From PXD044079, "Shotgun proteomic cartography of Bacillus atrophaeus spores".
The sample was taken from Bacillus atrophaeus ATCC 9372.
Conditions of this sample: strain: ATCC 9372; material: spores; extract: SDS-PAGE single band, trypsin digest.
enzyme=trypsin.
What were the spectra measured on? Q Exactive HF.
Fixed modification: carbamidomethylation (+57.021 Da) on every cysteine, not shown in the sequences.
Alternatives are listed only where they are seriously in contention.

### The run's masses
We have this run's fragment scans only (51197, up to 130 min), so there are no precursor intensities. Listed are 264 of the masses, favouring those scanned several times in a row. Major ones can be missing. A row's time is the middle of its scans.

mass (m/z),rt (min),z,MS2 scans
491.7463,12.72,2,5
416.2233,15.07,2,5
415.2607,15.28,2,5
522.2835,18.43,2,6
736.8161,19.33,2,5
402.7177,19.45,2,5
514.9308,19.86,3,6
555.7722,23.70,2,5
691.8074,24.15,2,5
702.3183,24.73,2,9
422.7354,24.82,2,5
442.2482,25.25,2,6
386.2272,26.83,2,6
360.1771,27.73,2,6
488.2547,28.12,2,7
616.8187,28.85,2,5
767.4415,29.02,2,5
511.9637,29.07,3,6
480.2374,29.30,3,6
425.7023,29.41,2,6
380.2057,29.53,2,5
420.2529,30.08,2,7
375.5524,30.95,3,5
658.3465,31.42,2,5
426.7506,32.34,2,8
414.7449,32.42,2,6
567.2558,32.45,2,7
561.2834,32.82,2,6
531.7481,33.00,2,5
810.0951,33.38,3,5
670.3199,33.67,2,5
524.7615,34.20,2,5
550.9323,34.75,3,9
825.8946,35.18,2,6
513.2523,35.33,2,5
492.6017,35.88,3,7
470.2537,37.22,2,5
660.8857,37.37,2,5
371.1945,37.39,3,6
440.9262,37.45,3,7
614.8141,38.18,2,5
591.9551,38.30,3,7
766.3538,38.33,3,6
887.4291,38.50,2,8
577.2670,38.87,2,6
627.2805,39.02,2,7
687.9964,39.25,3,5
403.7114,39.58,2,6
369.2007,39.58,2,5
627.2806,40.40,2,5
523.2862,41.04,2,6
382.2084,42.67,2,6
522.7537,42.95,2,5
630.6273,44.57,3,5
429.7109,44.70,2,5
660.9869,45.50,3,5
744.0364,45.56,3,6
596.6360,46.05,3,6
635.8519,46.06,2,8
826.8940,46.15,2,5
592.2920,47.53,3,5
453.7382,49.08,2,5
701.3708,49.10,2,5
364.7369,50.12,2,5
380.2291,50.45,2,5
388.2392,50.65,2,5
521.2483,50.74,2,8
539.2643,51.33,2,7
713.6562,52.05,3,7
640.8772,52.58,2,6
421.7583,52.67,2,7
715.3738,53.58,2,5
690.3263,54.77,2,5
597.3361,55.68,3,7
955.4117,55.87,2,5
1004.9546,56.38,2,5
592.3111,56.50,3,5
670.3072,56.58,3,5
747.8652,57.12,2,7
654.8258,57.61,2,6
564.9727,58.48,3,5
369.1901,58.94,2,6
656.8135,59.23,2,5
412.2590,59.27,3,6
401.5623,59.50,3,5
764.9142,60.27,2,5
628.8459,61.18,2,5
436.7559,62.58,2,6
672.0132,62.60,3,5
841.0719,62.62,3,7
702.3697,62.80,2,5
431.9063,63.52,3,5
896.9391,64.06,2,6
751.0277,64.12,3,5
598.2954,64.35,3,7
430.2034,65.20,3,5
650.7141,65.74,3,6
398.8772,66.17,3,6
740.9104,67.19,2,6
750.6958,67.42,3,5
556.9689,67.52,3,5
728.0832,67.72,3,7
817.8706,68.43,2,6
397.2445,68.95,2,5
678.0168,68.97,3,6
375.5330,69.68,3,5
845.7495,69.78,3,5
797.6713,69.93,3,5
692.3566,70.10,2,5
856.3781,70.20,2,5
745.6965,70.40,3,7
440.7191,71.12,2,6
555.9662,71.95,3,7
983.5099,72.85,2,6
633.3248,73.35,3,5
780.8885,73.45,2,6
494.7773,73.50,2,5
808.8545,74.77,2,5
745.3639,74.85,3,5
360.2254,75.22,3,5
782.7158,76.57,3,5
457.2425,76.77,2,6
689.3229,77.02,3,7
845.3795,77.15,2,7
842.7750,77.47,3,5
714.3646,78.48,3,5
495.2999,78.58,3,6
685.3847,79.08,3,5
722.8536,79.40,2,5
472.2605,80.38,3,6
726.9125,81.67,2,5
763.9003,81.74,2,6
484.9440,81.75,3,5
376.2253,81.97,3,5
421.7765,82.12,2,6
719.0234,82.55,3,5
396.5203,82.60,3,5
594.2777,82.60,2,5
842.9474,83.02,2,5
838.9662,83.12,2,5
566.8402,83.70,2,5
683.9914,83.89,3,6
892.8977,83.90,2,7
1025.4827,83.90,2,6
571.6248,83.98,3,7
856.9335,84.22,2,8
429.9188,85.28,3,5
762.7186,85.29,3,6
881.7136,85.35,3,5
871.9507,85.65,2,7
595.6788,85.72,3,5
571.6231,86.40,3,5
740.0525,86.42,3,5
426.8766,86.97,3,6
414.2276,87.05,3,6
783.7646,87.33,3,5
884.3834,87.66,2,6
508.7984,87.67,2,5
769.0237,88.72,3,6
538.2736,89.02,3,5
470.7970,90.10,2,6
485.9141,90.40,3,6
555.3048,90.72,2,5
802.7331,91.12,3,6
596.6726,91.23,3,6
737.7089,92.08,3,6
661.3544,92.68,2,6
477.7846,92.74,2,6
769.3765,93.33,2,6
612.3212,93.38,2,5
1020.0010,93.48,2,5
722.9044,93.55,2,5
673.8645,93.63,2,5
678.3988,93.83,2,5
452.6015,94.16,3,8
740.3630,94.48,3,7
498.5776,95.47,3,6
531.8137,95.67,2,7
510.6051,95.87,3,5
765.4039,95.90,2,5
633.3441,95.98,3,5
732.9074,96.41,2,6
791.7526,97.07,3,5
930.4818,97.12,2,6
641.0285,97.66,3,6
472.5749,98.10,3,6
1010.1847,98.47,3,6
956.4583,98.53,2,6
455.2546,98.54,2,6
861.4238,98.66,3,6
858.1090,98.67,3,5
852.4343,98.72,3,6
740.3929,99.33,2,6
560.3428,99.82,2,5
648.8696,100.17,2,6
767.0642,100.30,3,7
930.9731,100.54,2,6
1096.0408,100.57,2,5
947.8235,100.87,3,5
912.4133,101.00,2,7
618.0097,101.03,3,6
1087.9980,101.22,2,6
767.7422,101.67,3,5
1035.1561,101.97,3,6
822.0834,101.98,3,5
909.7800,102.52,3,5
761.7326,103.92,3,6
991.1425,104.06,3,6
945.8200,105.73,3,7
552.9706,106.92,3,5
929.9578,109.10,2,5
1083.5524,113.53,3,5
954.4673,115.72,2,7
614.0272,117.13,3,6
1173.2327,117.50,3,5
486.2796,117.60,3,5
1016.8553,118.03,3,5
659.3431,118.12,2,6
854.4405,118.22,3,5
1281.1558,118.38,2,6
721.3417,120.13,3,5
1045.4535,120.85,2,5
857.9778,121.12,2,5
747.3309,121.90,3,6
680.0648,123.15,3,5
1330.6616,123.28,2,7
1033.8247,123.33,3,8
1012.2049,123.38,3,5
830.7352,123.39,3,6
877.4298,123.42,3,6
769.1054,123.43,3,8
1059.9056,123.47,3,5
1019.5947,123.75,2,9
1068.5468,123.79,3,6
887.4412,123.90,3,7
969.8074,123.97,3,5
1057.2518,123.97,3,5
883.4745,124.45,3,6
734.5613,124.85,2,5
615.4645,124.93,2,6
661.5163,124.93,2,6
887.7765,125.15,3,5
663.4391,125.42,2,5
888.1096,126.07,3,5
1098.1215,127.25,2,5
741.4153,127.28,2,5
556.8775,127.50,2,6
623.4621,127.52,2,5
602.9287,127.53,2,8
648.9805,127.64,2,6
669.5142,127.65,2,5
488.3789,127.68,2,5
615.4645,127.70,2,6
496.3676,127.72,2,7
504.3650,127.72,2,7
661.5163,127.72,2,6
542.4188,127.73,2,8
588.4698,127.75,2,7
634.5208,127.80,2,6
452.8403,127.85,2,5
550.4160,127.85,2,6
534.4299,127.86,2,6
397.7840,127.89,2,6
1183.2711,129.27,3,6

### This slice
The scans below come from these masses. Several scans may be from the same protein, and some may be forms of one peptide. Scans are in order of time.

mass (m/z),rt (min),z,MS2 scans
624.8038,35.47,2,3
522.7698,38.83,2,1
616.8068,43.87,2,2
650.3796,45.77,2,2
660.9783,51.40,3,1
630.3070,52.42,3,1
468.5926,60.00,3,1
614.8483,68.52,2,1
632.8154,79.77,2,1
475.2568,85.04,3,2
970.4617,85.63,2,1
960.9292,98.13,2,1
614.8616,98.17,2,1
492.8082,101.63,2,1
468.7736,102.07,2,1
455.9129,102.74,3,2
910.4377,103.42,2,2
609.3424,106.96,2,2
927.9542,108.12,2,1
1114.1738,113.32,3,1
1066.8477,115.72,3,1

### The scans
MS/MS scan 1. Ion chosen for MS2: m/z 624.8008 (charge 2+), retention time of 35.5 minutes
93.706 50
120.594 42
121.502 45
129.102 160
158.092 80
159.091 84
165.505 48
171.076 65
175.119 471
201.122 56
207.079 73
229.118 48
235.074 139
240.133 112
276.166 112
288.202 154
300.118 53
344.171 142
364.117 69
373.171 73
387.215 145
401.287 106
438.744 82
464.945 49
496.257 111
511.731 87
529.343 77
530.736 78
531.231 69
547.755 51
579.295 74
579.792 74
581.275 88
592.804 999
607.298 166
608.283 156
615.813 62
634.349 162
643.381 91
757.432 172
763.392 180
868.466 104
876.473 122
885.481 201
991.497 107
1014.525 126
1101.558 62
Peak labels: [(158.09, "y(1)-NH3"), (171.08, "b(2)-CH4SO"), (175.12, "y(1)"), (207.08, "a(2)"), (235.07, "b(2)"), (288.20, "y(2)"), (300.12, "b(3)-CH4SO"), (364.12, "b(3)"), (401.29, "y(3)"), (529.34, "y(4)"), (592.80, "precursor-CH4SO++"), (643.38, "y(5)"), (757.43, "y(6)"), (868.47, "y(7)-NH3"), (885.48, "y(7)"), (1014.53, "y(8)"), (1101.56, "y(9)")]
Best candidate: M(ox)SEQNNQLLR
How sure: almost certain, 99%

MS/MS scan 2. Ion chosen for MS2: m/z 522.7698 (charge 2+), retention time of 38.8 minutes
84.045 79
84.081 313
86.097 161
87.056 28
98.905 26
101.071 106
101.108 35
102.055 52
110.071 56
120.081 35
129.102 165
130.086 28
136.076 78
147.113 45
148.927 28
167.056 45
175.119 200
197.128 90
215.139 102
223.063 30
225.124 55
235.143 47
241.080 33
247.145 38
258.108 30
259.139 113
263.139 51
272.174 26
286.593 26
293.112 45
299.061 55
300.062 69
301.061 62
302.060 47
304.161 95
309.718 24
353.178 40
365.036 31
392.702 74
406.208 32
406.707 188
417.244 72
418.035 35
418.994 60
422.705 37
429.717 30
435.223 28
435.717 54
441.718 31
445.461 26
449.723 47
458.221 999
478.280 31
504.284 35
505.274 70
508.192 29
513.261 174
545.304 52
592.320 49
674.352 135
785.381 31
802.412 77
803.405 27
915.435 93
Peak labels: [(84.05, "imm(E-H2O)"), (86.10, "imm(L/I)"), (101.07, "imm(Q)"), (102.06, "a(1)"), (175.12, "y(1)"), (215.14, "a(2)"), (225.12, "b(2)-H2O"), (304.16, "y(2)"), (353.18, "b(3)-H2O"), (392.70, "y(6)-H2O++"), (417.24, "y(3)"), (545.30, "y(4)"), (674.35, "y(5)"), (785.38, "y(6)-NH3"), (802.41, "y(6)")]
Best candidate: ELQEQIER
How sure: almost certain, 99%

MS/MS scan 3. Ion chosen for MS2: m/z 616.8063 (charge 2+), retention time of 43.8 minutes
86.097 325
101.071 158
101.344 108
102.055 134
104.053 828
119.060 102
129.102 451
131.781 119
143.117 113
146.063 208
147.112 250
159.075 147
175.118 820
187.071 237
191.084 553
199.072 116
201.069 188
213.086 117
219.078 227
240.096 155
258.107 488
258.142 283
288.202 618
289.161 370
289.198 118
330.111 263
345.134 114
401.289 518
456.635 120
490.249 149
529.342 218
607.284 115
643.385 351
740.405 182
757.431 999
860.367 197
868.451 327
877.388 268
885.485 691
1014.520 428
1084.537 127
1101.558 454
Against scan 1, the neutral mass is about 15.99 Da lighter. Shared peaks include scan 1's y(2), y(3), y(4), y(5), y(6), y(7), y(8) and y(9). Shifted by that mass: that scan's b(2) to 219.08.
Peak labels: [(86.10, "imm(L/I)"), (101.07, "imm(Q)"), (102.06, "imm(E)"), (104.05, "imm(M)"), (175.12, "y(1)"), (191.08, "a(2)"), (201.07, "b(2)-H2O"), (219.08, "b(2)"), (240.10, "EQ-H2O internal"), (258.11, "EQ internal"), (288.20, "y(2)"), (330.11, "b(3)-H2O"), (401.29, "y(3)"), (529.34, "y(4)"), (643.39, "y(5)"), (740.41, "y(6)-NH3"), (757.43, "y(6)"), (868.45, "y(7)-NH3"), (885.49, "y(7)"), (1014.52, "y(8)"), (1084.54, "y(9)-NH3"), (1101.56, "y(9)")]
Best candidate: MSEQNNQLLR
How sure: almost certain, 99%

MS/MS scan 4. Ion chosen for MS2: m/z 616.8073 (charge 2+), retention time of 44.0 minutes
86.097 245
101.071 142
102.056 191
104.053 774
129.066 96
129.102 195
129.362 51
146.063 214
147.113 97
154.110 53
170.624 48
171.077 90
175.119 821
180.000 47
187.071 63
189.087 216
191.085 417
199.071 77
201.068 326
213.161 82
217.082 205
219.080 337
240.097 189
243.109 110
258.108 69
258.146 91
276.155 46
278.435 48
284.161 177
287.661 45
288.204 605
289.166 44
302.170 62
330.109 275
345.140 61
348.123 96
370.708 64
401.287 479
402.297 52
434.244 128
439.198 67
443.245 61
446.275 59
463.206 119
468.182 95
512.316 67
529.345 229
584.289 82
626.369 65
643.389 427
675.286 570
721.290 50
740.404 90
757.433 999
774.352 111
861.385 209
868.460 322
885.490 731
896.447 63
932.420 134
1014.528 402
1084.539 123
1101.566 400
Same precursor as scan 3 and at about the same time. Recurring here: that scan's y(2), y(3), y(4), y(5), y(6), y(7), y(8) and y(9).
Peak labels: [(86.10, "imm(L/I)"), (101.07, "imm(Q)"), (102.06, "imm(E)"), (104.05, "imm(M)"), (175.12, "y(1)"), (191.09, "a(2)"), (199.07, "SE-H2O internal"), (201.07, "b(2)-H2O"), (217.08, "SE internal"), (219.08, "b(2)"), (240.10, "EQ-H2O internal"), (243.11, "QN internal"), (258.11, "EQ internal"), (288.20, "y(2)"), (330.11, "b(3)-H2O"), (345.14, "SEQ internal"), (348.12, "b(3)"), (370.71, "y(6)-NH3++"), (401.29, "y(3)"), (443.25, "y(7)++"), (512.32, "y(4)-NH3"), (529.35, "y(4)"), (643.39, "y(5)"), (740.40, "y(6)-NH3"), (757.43, "y(6)"), (868.46, "y(7)-NH3"), (885.49, "y(7)"), (1014.53, "y(8)"), (1084.54, "y(9)-NH3"), (1101.57, "y(9)")]
Best candidate: MSEQNNQLLR
How sure: almost certain, 99%
Probable co-eluting peptide: STLASVPDCQR/2 at m/z 617.30, with b(2) 189.09, b(3) 302.17, y(3) 463.21, y(5) 675.29, y(6) 774.35, y(7) 861.39, y(8) 932.42

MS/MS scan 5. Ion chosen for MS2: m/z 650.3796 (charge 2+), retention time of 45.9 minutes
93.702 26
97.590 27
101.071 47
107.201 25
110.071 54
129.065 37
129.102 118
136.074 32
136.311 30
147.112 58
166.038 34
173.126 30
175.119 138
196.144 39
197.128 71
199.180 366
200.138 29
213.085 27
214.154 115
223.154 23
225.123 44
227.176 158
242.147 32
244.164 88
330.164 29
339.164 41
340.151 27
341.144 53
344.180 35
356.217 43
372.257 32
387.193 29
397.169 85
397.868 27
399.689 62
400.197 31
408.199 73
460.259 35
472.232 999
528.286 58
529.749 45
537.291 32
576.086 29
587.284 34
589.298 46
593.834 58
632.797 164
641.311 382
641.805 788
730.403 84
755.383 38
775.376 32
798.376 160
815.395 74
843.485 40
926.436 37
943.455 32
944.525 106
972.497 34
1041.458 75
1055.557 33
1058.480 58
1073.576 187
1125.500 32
Peak labels: [(101.07, "imm(Q)"), (129.10, "y(1)-H2O"), (147.11, "y(1)"), (199.18, "a(2)"), (227.18, "b(2)"), (244.16, "y(2)"), (344.18, "IET internal"), (356.22, "b(3)"), (372.26, "y(3)"), (528.29, "y(9)-H2O++"), (537.29, "y(9)++"), (593.83, "y(10)++"), (730.40, "y(6)"), (843.49, "y(7)"), (944.53, "y(8)"), (1055.56, "y(9)-H2O"), (1073.58, "y(9)")]
Best candidate: LIETLEQTKPK
How sure: almost certain, 99%

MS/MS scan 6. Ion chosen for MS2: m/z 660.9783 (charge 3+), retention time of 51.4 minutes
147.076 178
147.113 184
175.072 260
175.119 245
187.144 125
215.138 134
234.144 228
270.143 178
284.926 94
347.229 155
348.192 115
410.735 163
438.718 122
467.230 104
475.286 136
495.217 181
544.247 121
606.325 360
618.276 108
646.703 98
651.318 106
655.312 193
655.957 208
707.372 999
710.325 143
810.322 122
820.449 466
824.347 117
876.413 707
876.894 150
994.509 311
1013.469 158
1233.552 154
Peak labels: [(175.12, "y(1)"), (438.72, "y(7)++"), (544.25, "b(10)-H2O++"), (618.28, "y(16)+++"), (651.32, "y(5)"), (655.31, "precursor-NH3+++"), (710.33, "y(11)++"), (824.35, "y(14)-NH3++"), (876.41, "y(7)"), (1013.47, "y(8)"), (1233.55, "y(10)")]
Best candidate: KTSSSAWGYHPQEFAER
How sure: highly likely, 90%

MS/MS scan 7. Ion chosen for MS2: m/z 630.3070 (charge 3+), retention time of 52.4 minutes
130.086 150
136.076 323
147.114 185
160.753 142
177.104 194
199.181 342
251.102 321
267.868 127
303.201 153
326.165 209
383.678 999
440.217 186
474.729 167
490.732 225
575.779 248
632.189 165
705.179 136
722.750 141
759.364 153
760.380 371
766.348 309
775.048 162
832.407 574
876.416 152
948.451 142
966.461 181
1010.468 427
Peak labels: [(130.09, "y(1)-NH3"), (136.08, "imm(Y)"), (147.11, "y(1)"), (251.10, "SY internal"), (303.20, "y(3)"), (326.17, "b(5)++"), (383.68, "b(6)++"), (440.22, "b(7)++"), (474.73, "b(8)-H2O++"), (760.38, "y(7)"), (766.35, "b(6)"), (876.42, "y(15)++"), (948.45, "b(8)-H2O"), (966.46, "b(8)"), (1010.47, "y(9)")]
Best candidate: HLREDDISYDDVQGVK
How sure: almost certain, 99%

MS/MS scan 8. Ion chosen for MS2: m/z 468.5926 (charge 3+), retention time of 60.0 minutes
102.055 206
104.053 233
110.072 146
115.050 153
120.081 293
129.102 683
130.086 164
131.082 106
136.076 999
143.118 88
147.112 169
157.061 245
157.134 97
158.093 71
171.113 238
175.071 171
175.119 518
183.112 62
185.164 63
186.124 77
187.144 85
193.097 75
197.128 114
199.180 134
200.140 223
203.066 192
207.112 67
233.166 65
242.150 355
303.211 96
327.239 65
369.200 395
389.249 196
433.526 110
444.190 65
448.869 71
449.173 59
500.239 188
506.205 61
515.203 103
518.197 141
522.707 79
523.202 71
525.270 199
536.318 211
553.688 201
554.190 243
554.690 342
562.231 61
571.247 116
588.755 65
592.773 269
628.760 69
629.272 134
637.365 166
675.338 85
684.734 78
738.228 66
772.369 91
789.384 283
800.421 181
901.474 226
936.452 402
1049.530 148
Peak labels: [(102.06, "imm(E)"), (120.08, "imm(F)"), (143.12, "a(2)"), (158.09, "y(1)-NH3"), (171.11, "b(2)"), (175.12, "y(1)"), (242.15, "b(3)"), (303.21, "y(2)"), (525.27, "y(8)++"), (675.34, "y(5)"), (789.38, "y(6)"), (936.45, "y(7)"), (1049.53, "y(8)")]
Best candidate: LGAIIFNNEEKR
How sure: almost certain, 99%
Probable co-eluting peptide: SDDGKTYTFTIR/3 at m/z 468.57, with b(2) 203.07, y(3) 389.25, y(4) 536.32, y(5) 637.37, y(7) 901.47

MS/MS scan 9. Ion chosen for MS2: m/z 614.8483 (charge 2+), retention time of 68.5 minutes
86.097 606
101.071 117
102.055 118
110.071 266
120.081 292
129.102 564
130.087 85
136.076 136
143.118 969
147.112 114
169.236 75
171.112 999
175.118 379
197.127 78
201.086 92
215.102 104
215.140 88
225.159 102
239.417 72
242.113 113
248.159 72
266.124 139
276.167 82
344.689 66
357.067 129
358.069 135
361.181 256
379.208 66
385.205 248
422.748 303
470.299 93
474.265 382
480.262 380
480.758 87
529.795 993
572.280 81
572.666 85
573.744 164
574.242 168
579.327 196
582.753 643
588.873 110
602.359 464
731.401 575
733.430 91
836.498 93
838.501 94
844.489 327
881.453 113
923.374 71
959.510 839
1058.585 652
Peak labels: [(86.10, "imm(L/I)"), (102.06, "imm(E)"), (143.12, "a(2)"), (171.11, "b(2)"), (175.12, "y(1)"), (215.10, "VD internal"), (361.18, "y(3)"), (385.21, "b(4)"), (422.75, "y(7)++"), (474.27, "y(4)"), (480.26, "y(8)++"), (529.80, "y(9)++"), (579.33, "y(10)++"), (602.36, "y(5)"), (731.40, "y(6)"), (844.49, "y(7)"), (959.51, "y(8)"), (1058.59, "y(9)")]
Best candidate: AVVDLEKLGER
How sure: almost certain, 99%

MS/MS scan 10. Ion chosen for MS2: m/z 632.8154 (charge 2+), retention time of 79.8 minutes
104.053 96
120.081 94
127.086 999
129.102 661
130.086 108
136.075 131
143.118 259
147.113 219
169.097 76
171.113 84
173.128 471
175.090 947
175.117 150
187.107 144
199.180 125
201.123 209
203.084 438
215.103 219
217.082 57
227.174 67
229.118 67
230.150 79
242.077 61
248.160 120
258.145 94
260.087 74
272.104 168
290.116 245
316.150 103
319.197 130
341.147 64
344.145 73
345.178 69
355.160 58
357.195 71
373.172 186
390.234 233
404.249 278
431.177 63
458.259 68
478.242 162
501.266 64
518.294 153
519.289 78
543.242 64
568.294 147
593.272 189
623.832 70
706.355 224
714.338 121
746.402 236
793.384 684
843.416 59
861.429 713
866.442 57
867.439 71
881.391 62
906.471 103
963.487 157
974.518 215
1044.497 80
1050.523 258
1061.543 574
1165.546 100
Peak labels: [(104.05, "imm(M)"), (175.12, "y(1)"), (187.11, "a(2)"), (215.10, "b(2)"), (242.08, "DSG-H2O internal"), (258.15, "SGL internal"), (260.09, "DSG internal"), (316.15, "SLD internal"), (341.15, "b(4)-H2O"), (345.18, "SGLS internal"), (373.17, "DSGL internal"), (478.24, "y(4)"), (593.27, "y(5)"), (706.36, "y(6)"), (793.38, "y(7)"), (906.47, "y(8)"), (963.49, "y(9)"), (1050.52, "y(10)"), (1165.55, "y(11)")]
Best candidate: VDSGLSLDMATR
How sure: almost certain, 99%
Probable co-eluting peptide: AMSLDDLQAATK/2 at m/z 632.32, with y(1) 147.11, b(2) 203.08, y(2) 248.16, b(3) 290.12, y(3) 319.20, y(4) 390.23, y(5) 518.29, y(7) 746.40, y(8) 861.43, y(9) 974.52, y(10) 1061.54

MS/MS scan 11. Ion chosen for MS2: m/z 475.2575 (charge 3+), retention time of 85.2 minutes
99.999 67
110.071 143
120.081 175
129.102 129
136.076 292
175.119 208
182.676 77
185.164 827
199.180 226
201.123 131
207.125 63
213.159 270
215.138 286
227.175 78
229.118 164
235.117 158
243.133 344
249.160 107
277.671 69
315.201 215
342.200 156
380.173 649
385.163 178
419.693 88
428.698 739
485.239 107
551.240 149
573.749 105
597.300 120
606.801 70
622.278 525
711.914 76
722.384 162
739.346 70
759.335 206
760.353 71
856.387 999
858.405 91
Peak labels: [(110.07, "imm(H)"), (175.12, "y(1)"), (185.16, "a(2)"), (199.18, "LL-CO internal"), (201.12, "VE-CO internal"), (207.13, "PH-CO internal"), (213.16, "b(2)"), (215.14, "EL-CO internal"), (227.18, "LL internal"), (229.12, "VE internal"), (235.12, "PH internal"), (243.13, "EL internal"), (342.20, "b(3)"), (380.17, "y(6)++"), (428.70, "y(7)++"), (485.24, "y(8)++"), (551.24, "y(4)"), (597.30, "y(10)-H2O++"), (622.28, "y(5)"), (759.34, "y(6)"), (856.39, "y(7)")]
Best candidate: LVELLPHAMNMR
How sure: almost certain, 99%

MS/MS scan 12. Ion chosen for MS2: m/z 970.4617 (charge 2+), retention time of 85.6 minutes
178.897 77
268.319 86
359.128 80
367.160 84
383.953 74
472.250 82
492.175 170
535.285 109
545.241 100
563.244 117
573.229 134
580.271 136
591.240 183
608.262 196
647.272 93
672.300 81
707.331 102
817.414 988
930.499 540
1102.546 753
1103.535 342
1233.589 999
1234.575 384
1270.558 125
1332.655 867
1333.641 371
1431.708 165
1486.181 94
Peak labels: [(492.18, "b(5)-NH3"), (535.29, "y(5)"), (580.27, "a(6)"), (591.24, "b(6)-NH3"), (608.26, "b(6)"), (707.33, "b(7)"), (817.41, "y(8)"), (930.50, "y(9)"), (1102.55, "y(11)"), (1233.59, "y(12)"), (1332.66, "y(13)"), (1431.71, "y(14)")]
Best candidate: SSGYNVVMGDLPGQGTTTR
How sure: highly likely, 90%

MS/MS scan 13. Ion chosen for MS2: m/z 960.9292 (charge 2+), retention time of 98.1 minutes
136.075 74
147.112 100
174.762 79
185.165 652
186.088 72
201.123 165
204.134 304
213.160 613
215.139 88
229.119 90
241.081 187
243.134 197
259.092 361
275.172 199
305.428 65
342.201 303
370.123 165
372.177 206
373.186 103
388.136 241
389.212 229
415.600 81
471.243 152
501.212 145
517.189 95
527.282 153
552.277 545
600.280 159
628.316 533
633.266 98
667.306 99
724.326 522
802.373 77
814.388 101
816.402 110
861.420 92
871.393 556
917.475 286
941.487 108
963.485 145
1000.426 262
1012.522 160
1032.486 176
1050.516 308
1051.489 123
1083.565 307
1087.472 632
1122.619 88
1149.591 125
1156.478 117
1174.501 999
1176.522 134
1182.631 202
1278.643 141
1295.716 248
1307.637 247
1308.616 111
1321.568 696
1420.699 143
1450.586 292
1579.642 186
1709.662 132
Peak labels: [(136.08, "imm(Y)"), (147.11, "y(1)"), (185.17, "a(2)"), (186.09, "NA internal"), (204.13, "y(2)"), (213.16, "b(2)"), (215.14, "LE-CO internal"), (241.08, "EE-H2O internal"), (243.13, "LE internal"), (259.09, "EE internal"), (275.17, "y(3)"), (342.20, "b(3)"), (370.12, "EEE-H2O internal"), (372.18, "LEE internal"), (388.14, "EEE internal"), (389.21, "y(4)"), (471.24, "b(4)"), (552.28, "y(5)"), (600.28, "b(5)"), (667.31, "y(6)"), (724.33, "y(7)"), (871.39, "y(8)"), (1000.43, "y(9)"), (1087.47, "y(10)"), (1156.48, "y(11)-H2O"), (1174.50, "y(11)"), (1321.57, "y(12)"), (1579.64, "y(14)")]
Best candidate: VLEEEFSSEFGDYNAGK
How sure: almost certain, 99%

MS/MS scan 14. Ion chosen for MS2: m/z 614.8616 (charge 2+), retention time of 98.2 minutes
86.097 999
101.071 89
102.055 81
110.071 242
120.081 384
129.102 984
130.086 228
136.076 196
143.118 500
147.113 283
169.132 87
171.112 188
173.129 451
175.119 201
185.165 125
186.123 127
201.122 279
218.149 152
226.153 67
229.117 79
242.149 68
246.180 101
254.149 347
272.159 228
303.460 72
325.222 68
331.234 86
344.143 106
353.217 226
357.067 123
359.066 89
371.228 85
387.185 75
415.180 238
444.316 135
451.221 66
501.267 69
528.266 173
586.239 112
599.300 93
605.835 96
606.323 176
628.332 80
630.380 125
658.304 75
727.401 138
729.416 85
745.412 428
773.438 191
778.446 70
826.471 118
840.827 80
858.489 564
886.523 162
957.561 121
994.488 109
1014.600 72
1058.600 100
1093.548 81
Peak labels: [(86.10, "imm(L/I)"), (129.10, "y(1)-H2O"), (130.09, "y(1)-NH3"), (143.12, "a(2)"), (147.11, "y(1)"), (171.11, "b(2)"), (201.12, "y(2)-NH3"), (218.15, "y(2)"), (229.12, "ID internal"), (254.15, "b(3)-H2O"), (272.16, "b(3)"), (331.23, "y(3)"), (353.22, "b(4)-H2O"), (371.23, "b(4)"), (415.18, "IDAD internal"), (444.32, "y(4)"), (630.38, "y(6)"), (727.40, "y(7)-H2O"), (745.41, "y(7)"), (858.49, "y(8)"), (957.56, "y(9)"), (1058.60, "y(10)")]
Best candidate: GITVIDADIIAK
How sure: almost certain, 99%

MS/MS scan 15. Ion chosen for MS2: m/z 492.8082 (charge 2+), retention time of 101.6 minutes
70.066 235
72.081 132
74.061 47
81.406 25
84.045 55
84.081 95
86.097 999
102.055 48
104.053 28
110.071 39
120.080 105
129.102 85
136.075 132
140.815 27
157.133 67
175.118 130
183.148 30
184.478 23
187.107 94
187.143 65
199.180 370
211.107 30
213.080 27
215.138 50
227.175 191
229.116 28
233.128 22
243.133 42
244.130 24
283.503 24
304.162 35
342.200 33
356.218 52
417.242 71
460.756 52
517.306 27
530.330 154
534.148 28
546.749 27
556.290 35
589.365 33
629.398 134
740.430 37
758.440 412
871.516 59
Peak labels: [(72.08, "imm(V)"), (84.05, "imm(E-H2O)"), (86.10, "imm(L/I)"), (102.06, "imm(E)"), (175.12, "y(1)"), (199.18, "a(2)"), (215.14, "LE-CO internal"), (227.18, "b(2)"), (243.13, "LE internal"), (304.16, "y(2)"), (342.20, "LEV internal"), (356.22, "b(3)"), (417.24, "y(3)"), (530.33, "y(4)"), (629.40, "y(5)"), (740.43, "y(6)-H2O"), (758.44, "y(6)"), (871.52, "y(7)")]
Best candidate: LLEVLLER
How sure: almost certain, 99%

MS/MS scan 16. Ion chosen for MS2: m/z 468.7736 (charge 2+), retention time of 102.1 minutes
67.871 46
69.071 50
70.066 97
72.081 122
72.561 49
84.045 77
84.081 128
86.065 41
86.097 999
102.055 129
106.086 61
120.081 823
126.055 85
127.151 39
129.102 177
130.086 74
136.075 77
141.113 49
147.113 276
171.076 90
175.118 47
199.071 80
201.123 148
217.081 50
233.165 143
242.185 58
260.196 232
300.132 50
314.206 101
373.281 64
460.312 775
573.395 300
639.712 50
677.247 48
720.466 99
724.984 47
Peak labels: [(84.05, "imm(E-H2O)"), (84.08, "imm(K-NH3)"), (86.10, "imm(L/I)"), (102.06, "a(1)"), (120.08, "imm(F)"), (129.10, "y(1)-H2O"), (130.09, "y(1)-NH3"), (147.11, "y(1)"), (199.07, "b(2)-H2O"), (201.12, "IS internal"), (217.08, "b(2)"), (242.19, "y(2)-H2O"), (260.20, "y(2)"), (314.21, "ISL internal"), (373.28, "y(3)"), (460.31, "y(4)"), (573.40, "y(5)"), (720.47, "y(6)")]
Best candidate: ESFISLLK
How sure: almost certain, 99%

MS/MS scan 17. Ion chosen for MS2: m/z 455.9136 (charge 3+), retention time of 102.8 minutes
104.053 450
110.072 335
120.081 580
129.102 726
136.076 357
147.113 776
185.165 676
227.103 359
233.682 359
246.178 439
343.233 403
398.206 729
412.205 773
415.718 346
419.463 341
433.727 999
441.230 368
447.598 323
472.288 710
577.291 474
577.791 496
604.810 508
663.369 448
Peak labels: no ion series assigned
Best candidate: not identified

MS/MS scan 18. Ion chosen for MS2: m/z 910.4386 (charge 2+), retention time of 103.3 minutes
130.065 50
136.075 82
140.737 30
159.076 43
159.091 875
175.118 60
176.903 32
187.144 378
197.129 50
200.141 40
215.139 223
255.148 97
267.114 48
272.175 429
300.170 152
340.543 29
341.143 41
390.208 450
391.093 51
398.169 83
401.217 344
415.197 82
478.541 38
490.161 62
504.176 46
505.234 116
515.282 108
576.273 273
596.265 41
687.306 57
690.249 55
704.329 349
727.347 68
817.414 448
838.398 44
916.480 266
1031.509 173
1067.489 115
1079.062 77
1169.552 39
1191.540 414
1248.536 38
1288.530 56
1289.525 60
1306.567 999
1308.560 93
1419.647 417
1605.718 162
Peak labels: [(159.08, "GT internal"), (159.09, "imm(W)"), (175.12, "y(1)"), (187.14, "a(2)"), (197.13, "b(2)-H2O"), (215.14, "b(2)"), (272.18, "IW-CO internal"), (300.17, "IW internal"), (390.21, "y(4)"), (391.09, "DCD internal"), (401.22, "b(3)"), (415.20, "WID internal"), (490.16, "DCDV internal"), (504.18, "IDCD internal"), (505.23, "y(5)"), (576.27, "y(6)"), (687.31, "y(7)-NH3"), (704.33, "y(7)"), (817.41, "y(8)"), (916.48, "y(9)"), (1031.51, "y(10)"), (1191.54, "y(11)"), (1289.53, "y(12)-NH3"), (1306.57, "y(12)"), (1419.65, "y(13)"), (1605.72, "y(14)")]
Best candidate: TIWIDCDVIQADGGTR
How sure: almost certain, 99%

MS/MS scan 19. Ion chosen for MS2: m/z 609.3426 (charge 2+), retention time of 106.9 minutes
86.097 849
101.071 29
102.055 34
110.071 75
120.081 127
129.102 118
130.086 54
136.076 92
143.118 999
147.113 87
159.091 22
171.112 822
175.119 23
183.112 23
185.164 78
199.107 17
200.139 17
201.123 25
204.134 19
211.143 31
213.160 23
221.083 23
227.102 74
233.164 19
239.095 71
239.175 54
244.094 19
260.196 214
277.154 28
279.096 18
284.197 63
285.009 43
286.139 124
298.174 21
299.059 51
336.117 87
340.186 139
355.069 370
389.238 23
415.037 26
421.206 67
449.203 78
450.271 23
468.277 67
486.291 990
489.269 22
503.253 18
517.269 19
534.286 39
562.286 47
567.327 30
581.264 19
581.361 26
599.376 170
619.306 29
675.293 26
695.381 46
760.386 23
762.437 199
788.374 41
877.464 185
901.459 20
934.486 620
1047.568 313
Peak labels: [(86.10, "imm(L/I)"), (102.06, "imm(E)"), (129.10, "y(1)-H2O"), (130.09, "y(1)-NH3"), (136.08, "imm(Y)"), (143.12, "a(2)"), (147.11, "y(1)"), (171.11, "b(2)"), (185.16, "VL-CO internal"), (199.11, "PE-CO internal"), (211.14, "LP internal"), (213.16, "VL internal"), (227.10, "PE internal"), (260.20, "y(2)"), (277.15, "YL internal"), (279.10, "DY internal"), (284.20, "b(3)"), (286.14, "LGD internal"), (336.12, "GDY internal"), (340.19, "LPE internal"), (389.24, "y(3)"), (449.20, "LGDY internal"), (468.28, "y(4)-H2O"), (486.29, "y(4)"), (581.36, "y(5)-H2O"), (599.38, "y(5)"), (619.31, "b(6)"), (762.44, "y(6)"), (877.46, "y(7)"), (934.49, "y(8)"), (1047.57, "y(9)")]
Best candidate: AVLGDYLPELK
How sure: almost certain, 99%

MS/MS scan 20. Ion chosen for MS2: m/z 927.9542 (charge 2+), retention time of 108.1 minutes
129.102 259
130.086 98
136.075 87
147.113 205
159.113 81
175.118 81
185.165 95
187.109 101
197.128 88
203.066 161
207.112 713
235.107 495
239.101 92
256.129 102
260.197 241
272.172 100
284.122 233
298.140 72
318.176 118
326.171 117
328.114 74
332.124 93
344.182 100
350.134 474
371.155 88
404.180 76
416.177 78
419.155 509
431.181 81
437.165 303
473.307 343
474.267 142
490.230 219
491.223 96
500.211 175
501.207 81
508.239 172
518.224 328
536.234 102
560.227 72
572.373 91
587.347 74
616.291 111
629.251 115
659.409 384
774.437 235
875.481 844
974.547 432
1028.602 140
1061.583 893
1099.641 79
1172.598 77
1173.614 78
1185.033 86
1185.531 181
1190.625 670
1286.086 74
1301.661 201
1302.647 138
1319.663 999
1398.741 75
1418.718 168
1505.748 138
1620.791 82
Peak labels: [(129.10, "y(1)-H2O"), (130.09, "y(1)-NH3"), (147.11, "y(1)"), (159.11, "SV-CO internal"), (187.11, "SV internal"), (203.07, "DS internal"), (207.11, "a(2)"), (235.11, "b(2)"), (260.20, "y(2)"), (332.12, "b(3)-H2O"), (350.13, "b(3)"), (416.18, "DSVN internal"), (419.16, "b(4)-H2O"), (437.17, "b(4)"), (473.31, "y(4)"), (508.24, "a(5)"), (518.22, "b(5)-H2O"), (536.23, "b(5)"), (572.37, "y(5)"), (659.41, "y(6)"), (774.44, "y(7)"), (875.48, "y(8)"), (974.55, "y(9)"), (1061.58, "y(10)"), (1190.63, "y(11)"), (1301.66, "y(12)-H2O"), (1302.65, "y(12)-NH3"), (1319.66, "y(12)"), (1620.79, "y(15)")]
Best candidate: SFDSVEESVTDSVNVIK
How sure: almost certain, 99%

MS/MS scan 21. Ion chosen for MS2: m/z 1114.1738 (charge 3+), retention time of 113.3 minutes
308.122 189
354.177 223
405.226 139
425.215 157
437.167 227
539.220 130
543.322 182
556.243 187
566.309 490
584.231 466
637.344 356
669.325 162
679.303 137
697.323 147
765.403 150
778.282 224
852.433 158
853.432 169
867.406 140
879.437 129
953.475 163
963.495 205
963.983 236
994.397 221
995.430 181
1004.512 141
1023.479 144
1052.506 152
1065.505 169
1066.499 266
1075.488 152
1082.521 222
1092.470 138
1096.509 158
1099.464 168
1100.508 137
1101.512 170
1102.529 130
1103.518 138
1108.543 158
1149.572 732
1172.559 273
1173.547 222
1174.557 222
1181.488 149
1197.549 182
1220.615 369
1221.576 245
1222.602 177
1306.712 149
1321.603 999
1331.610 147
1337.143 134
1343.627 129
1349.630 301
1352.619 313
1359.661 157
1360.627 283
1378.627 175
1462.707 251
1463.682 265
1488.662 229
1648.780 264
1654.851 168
Peak labels: [(308.12, "b(3)"), (405.23, "y(3)"), (437.17, "b(4)"), (584.23, "b(5)"), (669.33, "a(6)"), (679.30, "b(6)-H2O"), (697.32, "b(6)"), (867.41, "y(7)"), (1052.51, "y(9)"), (1149.57, "y(10)"), (1220.62, "y(11)"), (1321.60, "y(23)++"), (1349.63, "y(12)"), (1462.71, "y(13)")]
Best candidate: SGYEFIPSSDYSDEIWLEAPGKSPYDMVR selected as M+2
How sure: highly likely, 90%

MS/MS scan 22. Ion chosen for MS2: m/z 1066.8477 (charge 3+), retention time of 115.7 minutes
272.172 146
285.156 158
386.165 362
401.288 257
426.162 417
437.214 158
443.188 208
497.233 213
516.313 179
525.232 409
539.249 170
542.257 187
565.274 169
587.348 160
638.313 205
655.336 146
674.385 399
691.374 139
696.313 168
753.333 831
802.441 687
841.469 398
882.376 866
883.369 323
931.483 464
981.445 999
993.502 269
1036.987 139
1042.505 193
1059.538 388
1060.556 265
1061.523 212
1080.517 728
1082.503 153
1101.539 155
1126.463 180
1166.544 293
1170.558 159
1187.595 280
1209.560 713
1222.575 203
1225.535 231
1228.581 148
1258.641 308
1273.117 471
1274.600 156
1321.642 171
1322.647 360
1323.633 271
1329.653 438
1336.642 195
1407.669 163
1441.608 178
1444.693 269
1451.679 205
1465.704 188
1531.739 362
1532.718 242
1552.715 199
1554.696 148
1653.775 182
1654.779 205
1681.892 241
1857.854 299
Peak labels: [(386.17, "QQE internal"), (401.29, "y(3)"), (443.19, "QQEG internal"), (516.31, "y(4)"), (587.35, "y(5)"), (674.39, "y(6)"), (802.44, "y(8)"), (931.48, "y(9)"), (1042.51, "y(10)-NH3"), (1059.54, "y(10)"), (1101.54, "y(21)++"), (1126.46, "b(9)"), (1170.56, "y(11)-NH3"), (1187.60, "y(11)"), (1225.54, "b(10)"), (1258.64, "y(12)"), (1441.61, "b(12)"), (1444.69, "y(14)"), (1531.74, "y(15)"), (1554.70, "b(13)")]
Best candidate: LYQDGQYEEVSELLSGEAQQEGASADLLR
How sure: highly likely, 90%

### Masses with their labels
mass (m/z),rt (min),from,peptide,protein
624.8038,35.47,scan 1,M(ox)SEQNNQLLR,YkzH (A0ABM5LV36)
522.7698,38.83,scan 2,ELQEQIER,Membrane endopeptidase (A0ABM5LYW7)
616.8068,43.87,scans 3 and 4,MSEQNNQLLR,YkzH (A0ABM5LV36)
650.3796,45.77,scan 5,LIETLEQTKPK,YkzE (A0ABM5LVG6)
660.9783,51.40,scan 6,KTSSSAWGYHPQEFAER,YkzH (A0ABM5LV36)
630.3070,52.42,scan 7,HLREDDISYDDVQGVK,Membrane endopeptidase (A0ABM5LYW7)
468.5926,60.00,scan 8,LGAIIFNNEEKR,coaE
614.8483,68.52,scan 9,AVVDLEKLGER,rph
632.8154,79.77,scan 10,VDSGLSLDMATR,Lysophospholipase L2 (A0ABM5M070)
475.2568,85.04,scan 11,LVELLPHAMNMR,carbonic anhydrase (A0ABN3ZE89)
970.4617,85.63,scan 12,SSGYNVVMGDLPGQGTTTR,Lysophospholipase L2 (A0ABM5M070)
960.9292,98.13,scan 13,VLEEEFSSEFGDYNAGK,YkzE (A0ABM5LVG6)
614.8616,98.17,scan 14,GITVIDADIIAK,coaE
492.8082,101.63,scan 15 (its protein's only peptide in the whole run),LLEVLLER,Two-component response regulator (YxdK) (A0ABM5M344) (rests on one peptide)
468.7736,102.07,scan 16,ESFISLLK,Membrane endopeptidase (A0ABM5LYW7)
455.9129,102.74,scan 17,unknown,-
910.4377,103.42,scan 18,TIWIDCDVIQADGGTR,rph
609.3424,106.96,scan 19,AVLGDYLPELK,rph
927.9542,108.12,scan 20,SFDSVEESVTDSVNVIK,carbonic anhydrase (A0ABN3ZE89)
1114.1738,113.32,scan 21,SGYEFIPSSDYSDEIWLEAPGKSPYDMVR selected as M+2,Membrane endopeptidase (A0ABM5LYW7)
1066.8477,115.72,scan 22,LYQDGQYEEVSELLSGEAQQEGASADLLR,Membrane endopeptidase (A0ABM5LYW7)

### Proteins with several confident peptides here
- Scans 1, 3, 4 and 6: 2 peptides of YkzH (BATR1942_03695, A0ABM5LV36). These scans cover residues 15-31 and 45-54 of its 79 residues.
- Scans 2, 7, 16, 21 and 22: 5 peptides of Membrane endopeptidase (BATR1942_10750, A0ABM5LYW7). These scans cover residues 18-46, 142-165, 406-434 and 502-509 of its 511 residues.
- Scans 5 and 13: 2 peptides of YkzE (BATR1942_04505, A0ABM5LVG6). These scans cover residues 21-48 of its 55 residues.
- Scans 8 and 14: 2 peptides of Dephospho-CoA kinase (coaE, A0ABM5LZP8). These scans cover residues 26-37 and 70-81 of its 197 residues.
- Scans 9, 18 and 19: 3 peptides of Ribonuclease PH (rph, A0ABM5LZJ4). These scans cover residues 100-126 and 235-245 of its 245 residues.
- Scans 10 and 12: 2 peptides of Lysophospholipase L2 (BATR1942_13040, A0ABM5M070). These scans cover residues 35-53 and 142-153 of its 259 residues.
- Scans 11 and 20: 2 peptides of carbonic anhydrase (BATR1942_13135, A0ABN3ZE89). These scans cover residues 43-54 and 139-155 of its 189 residues.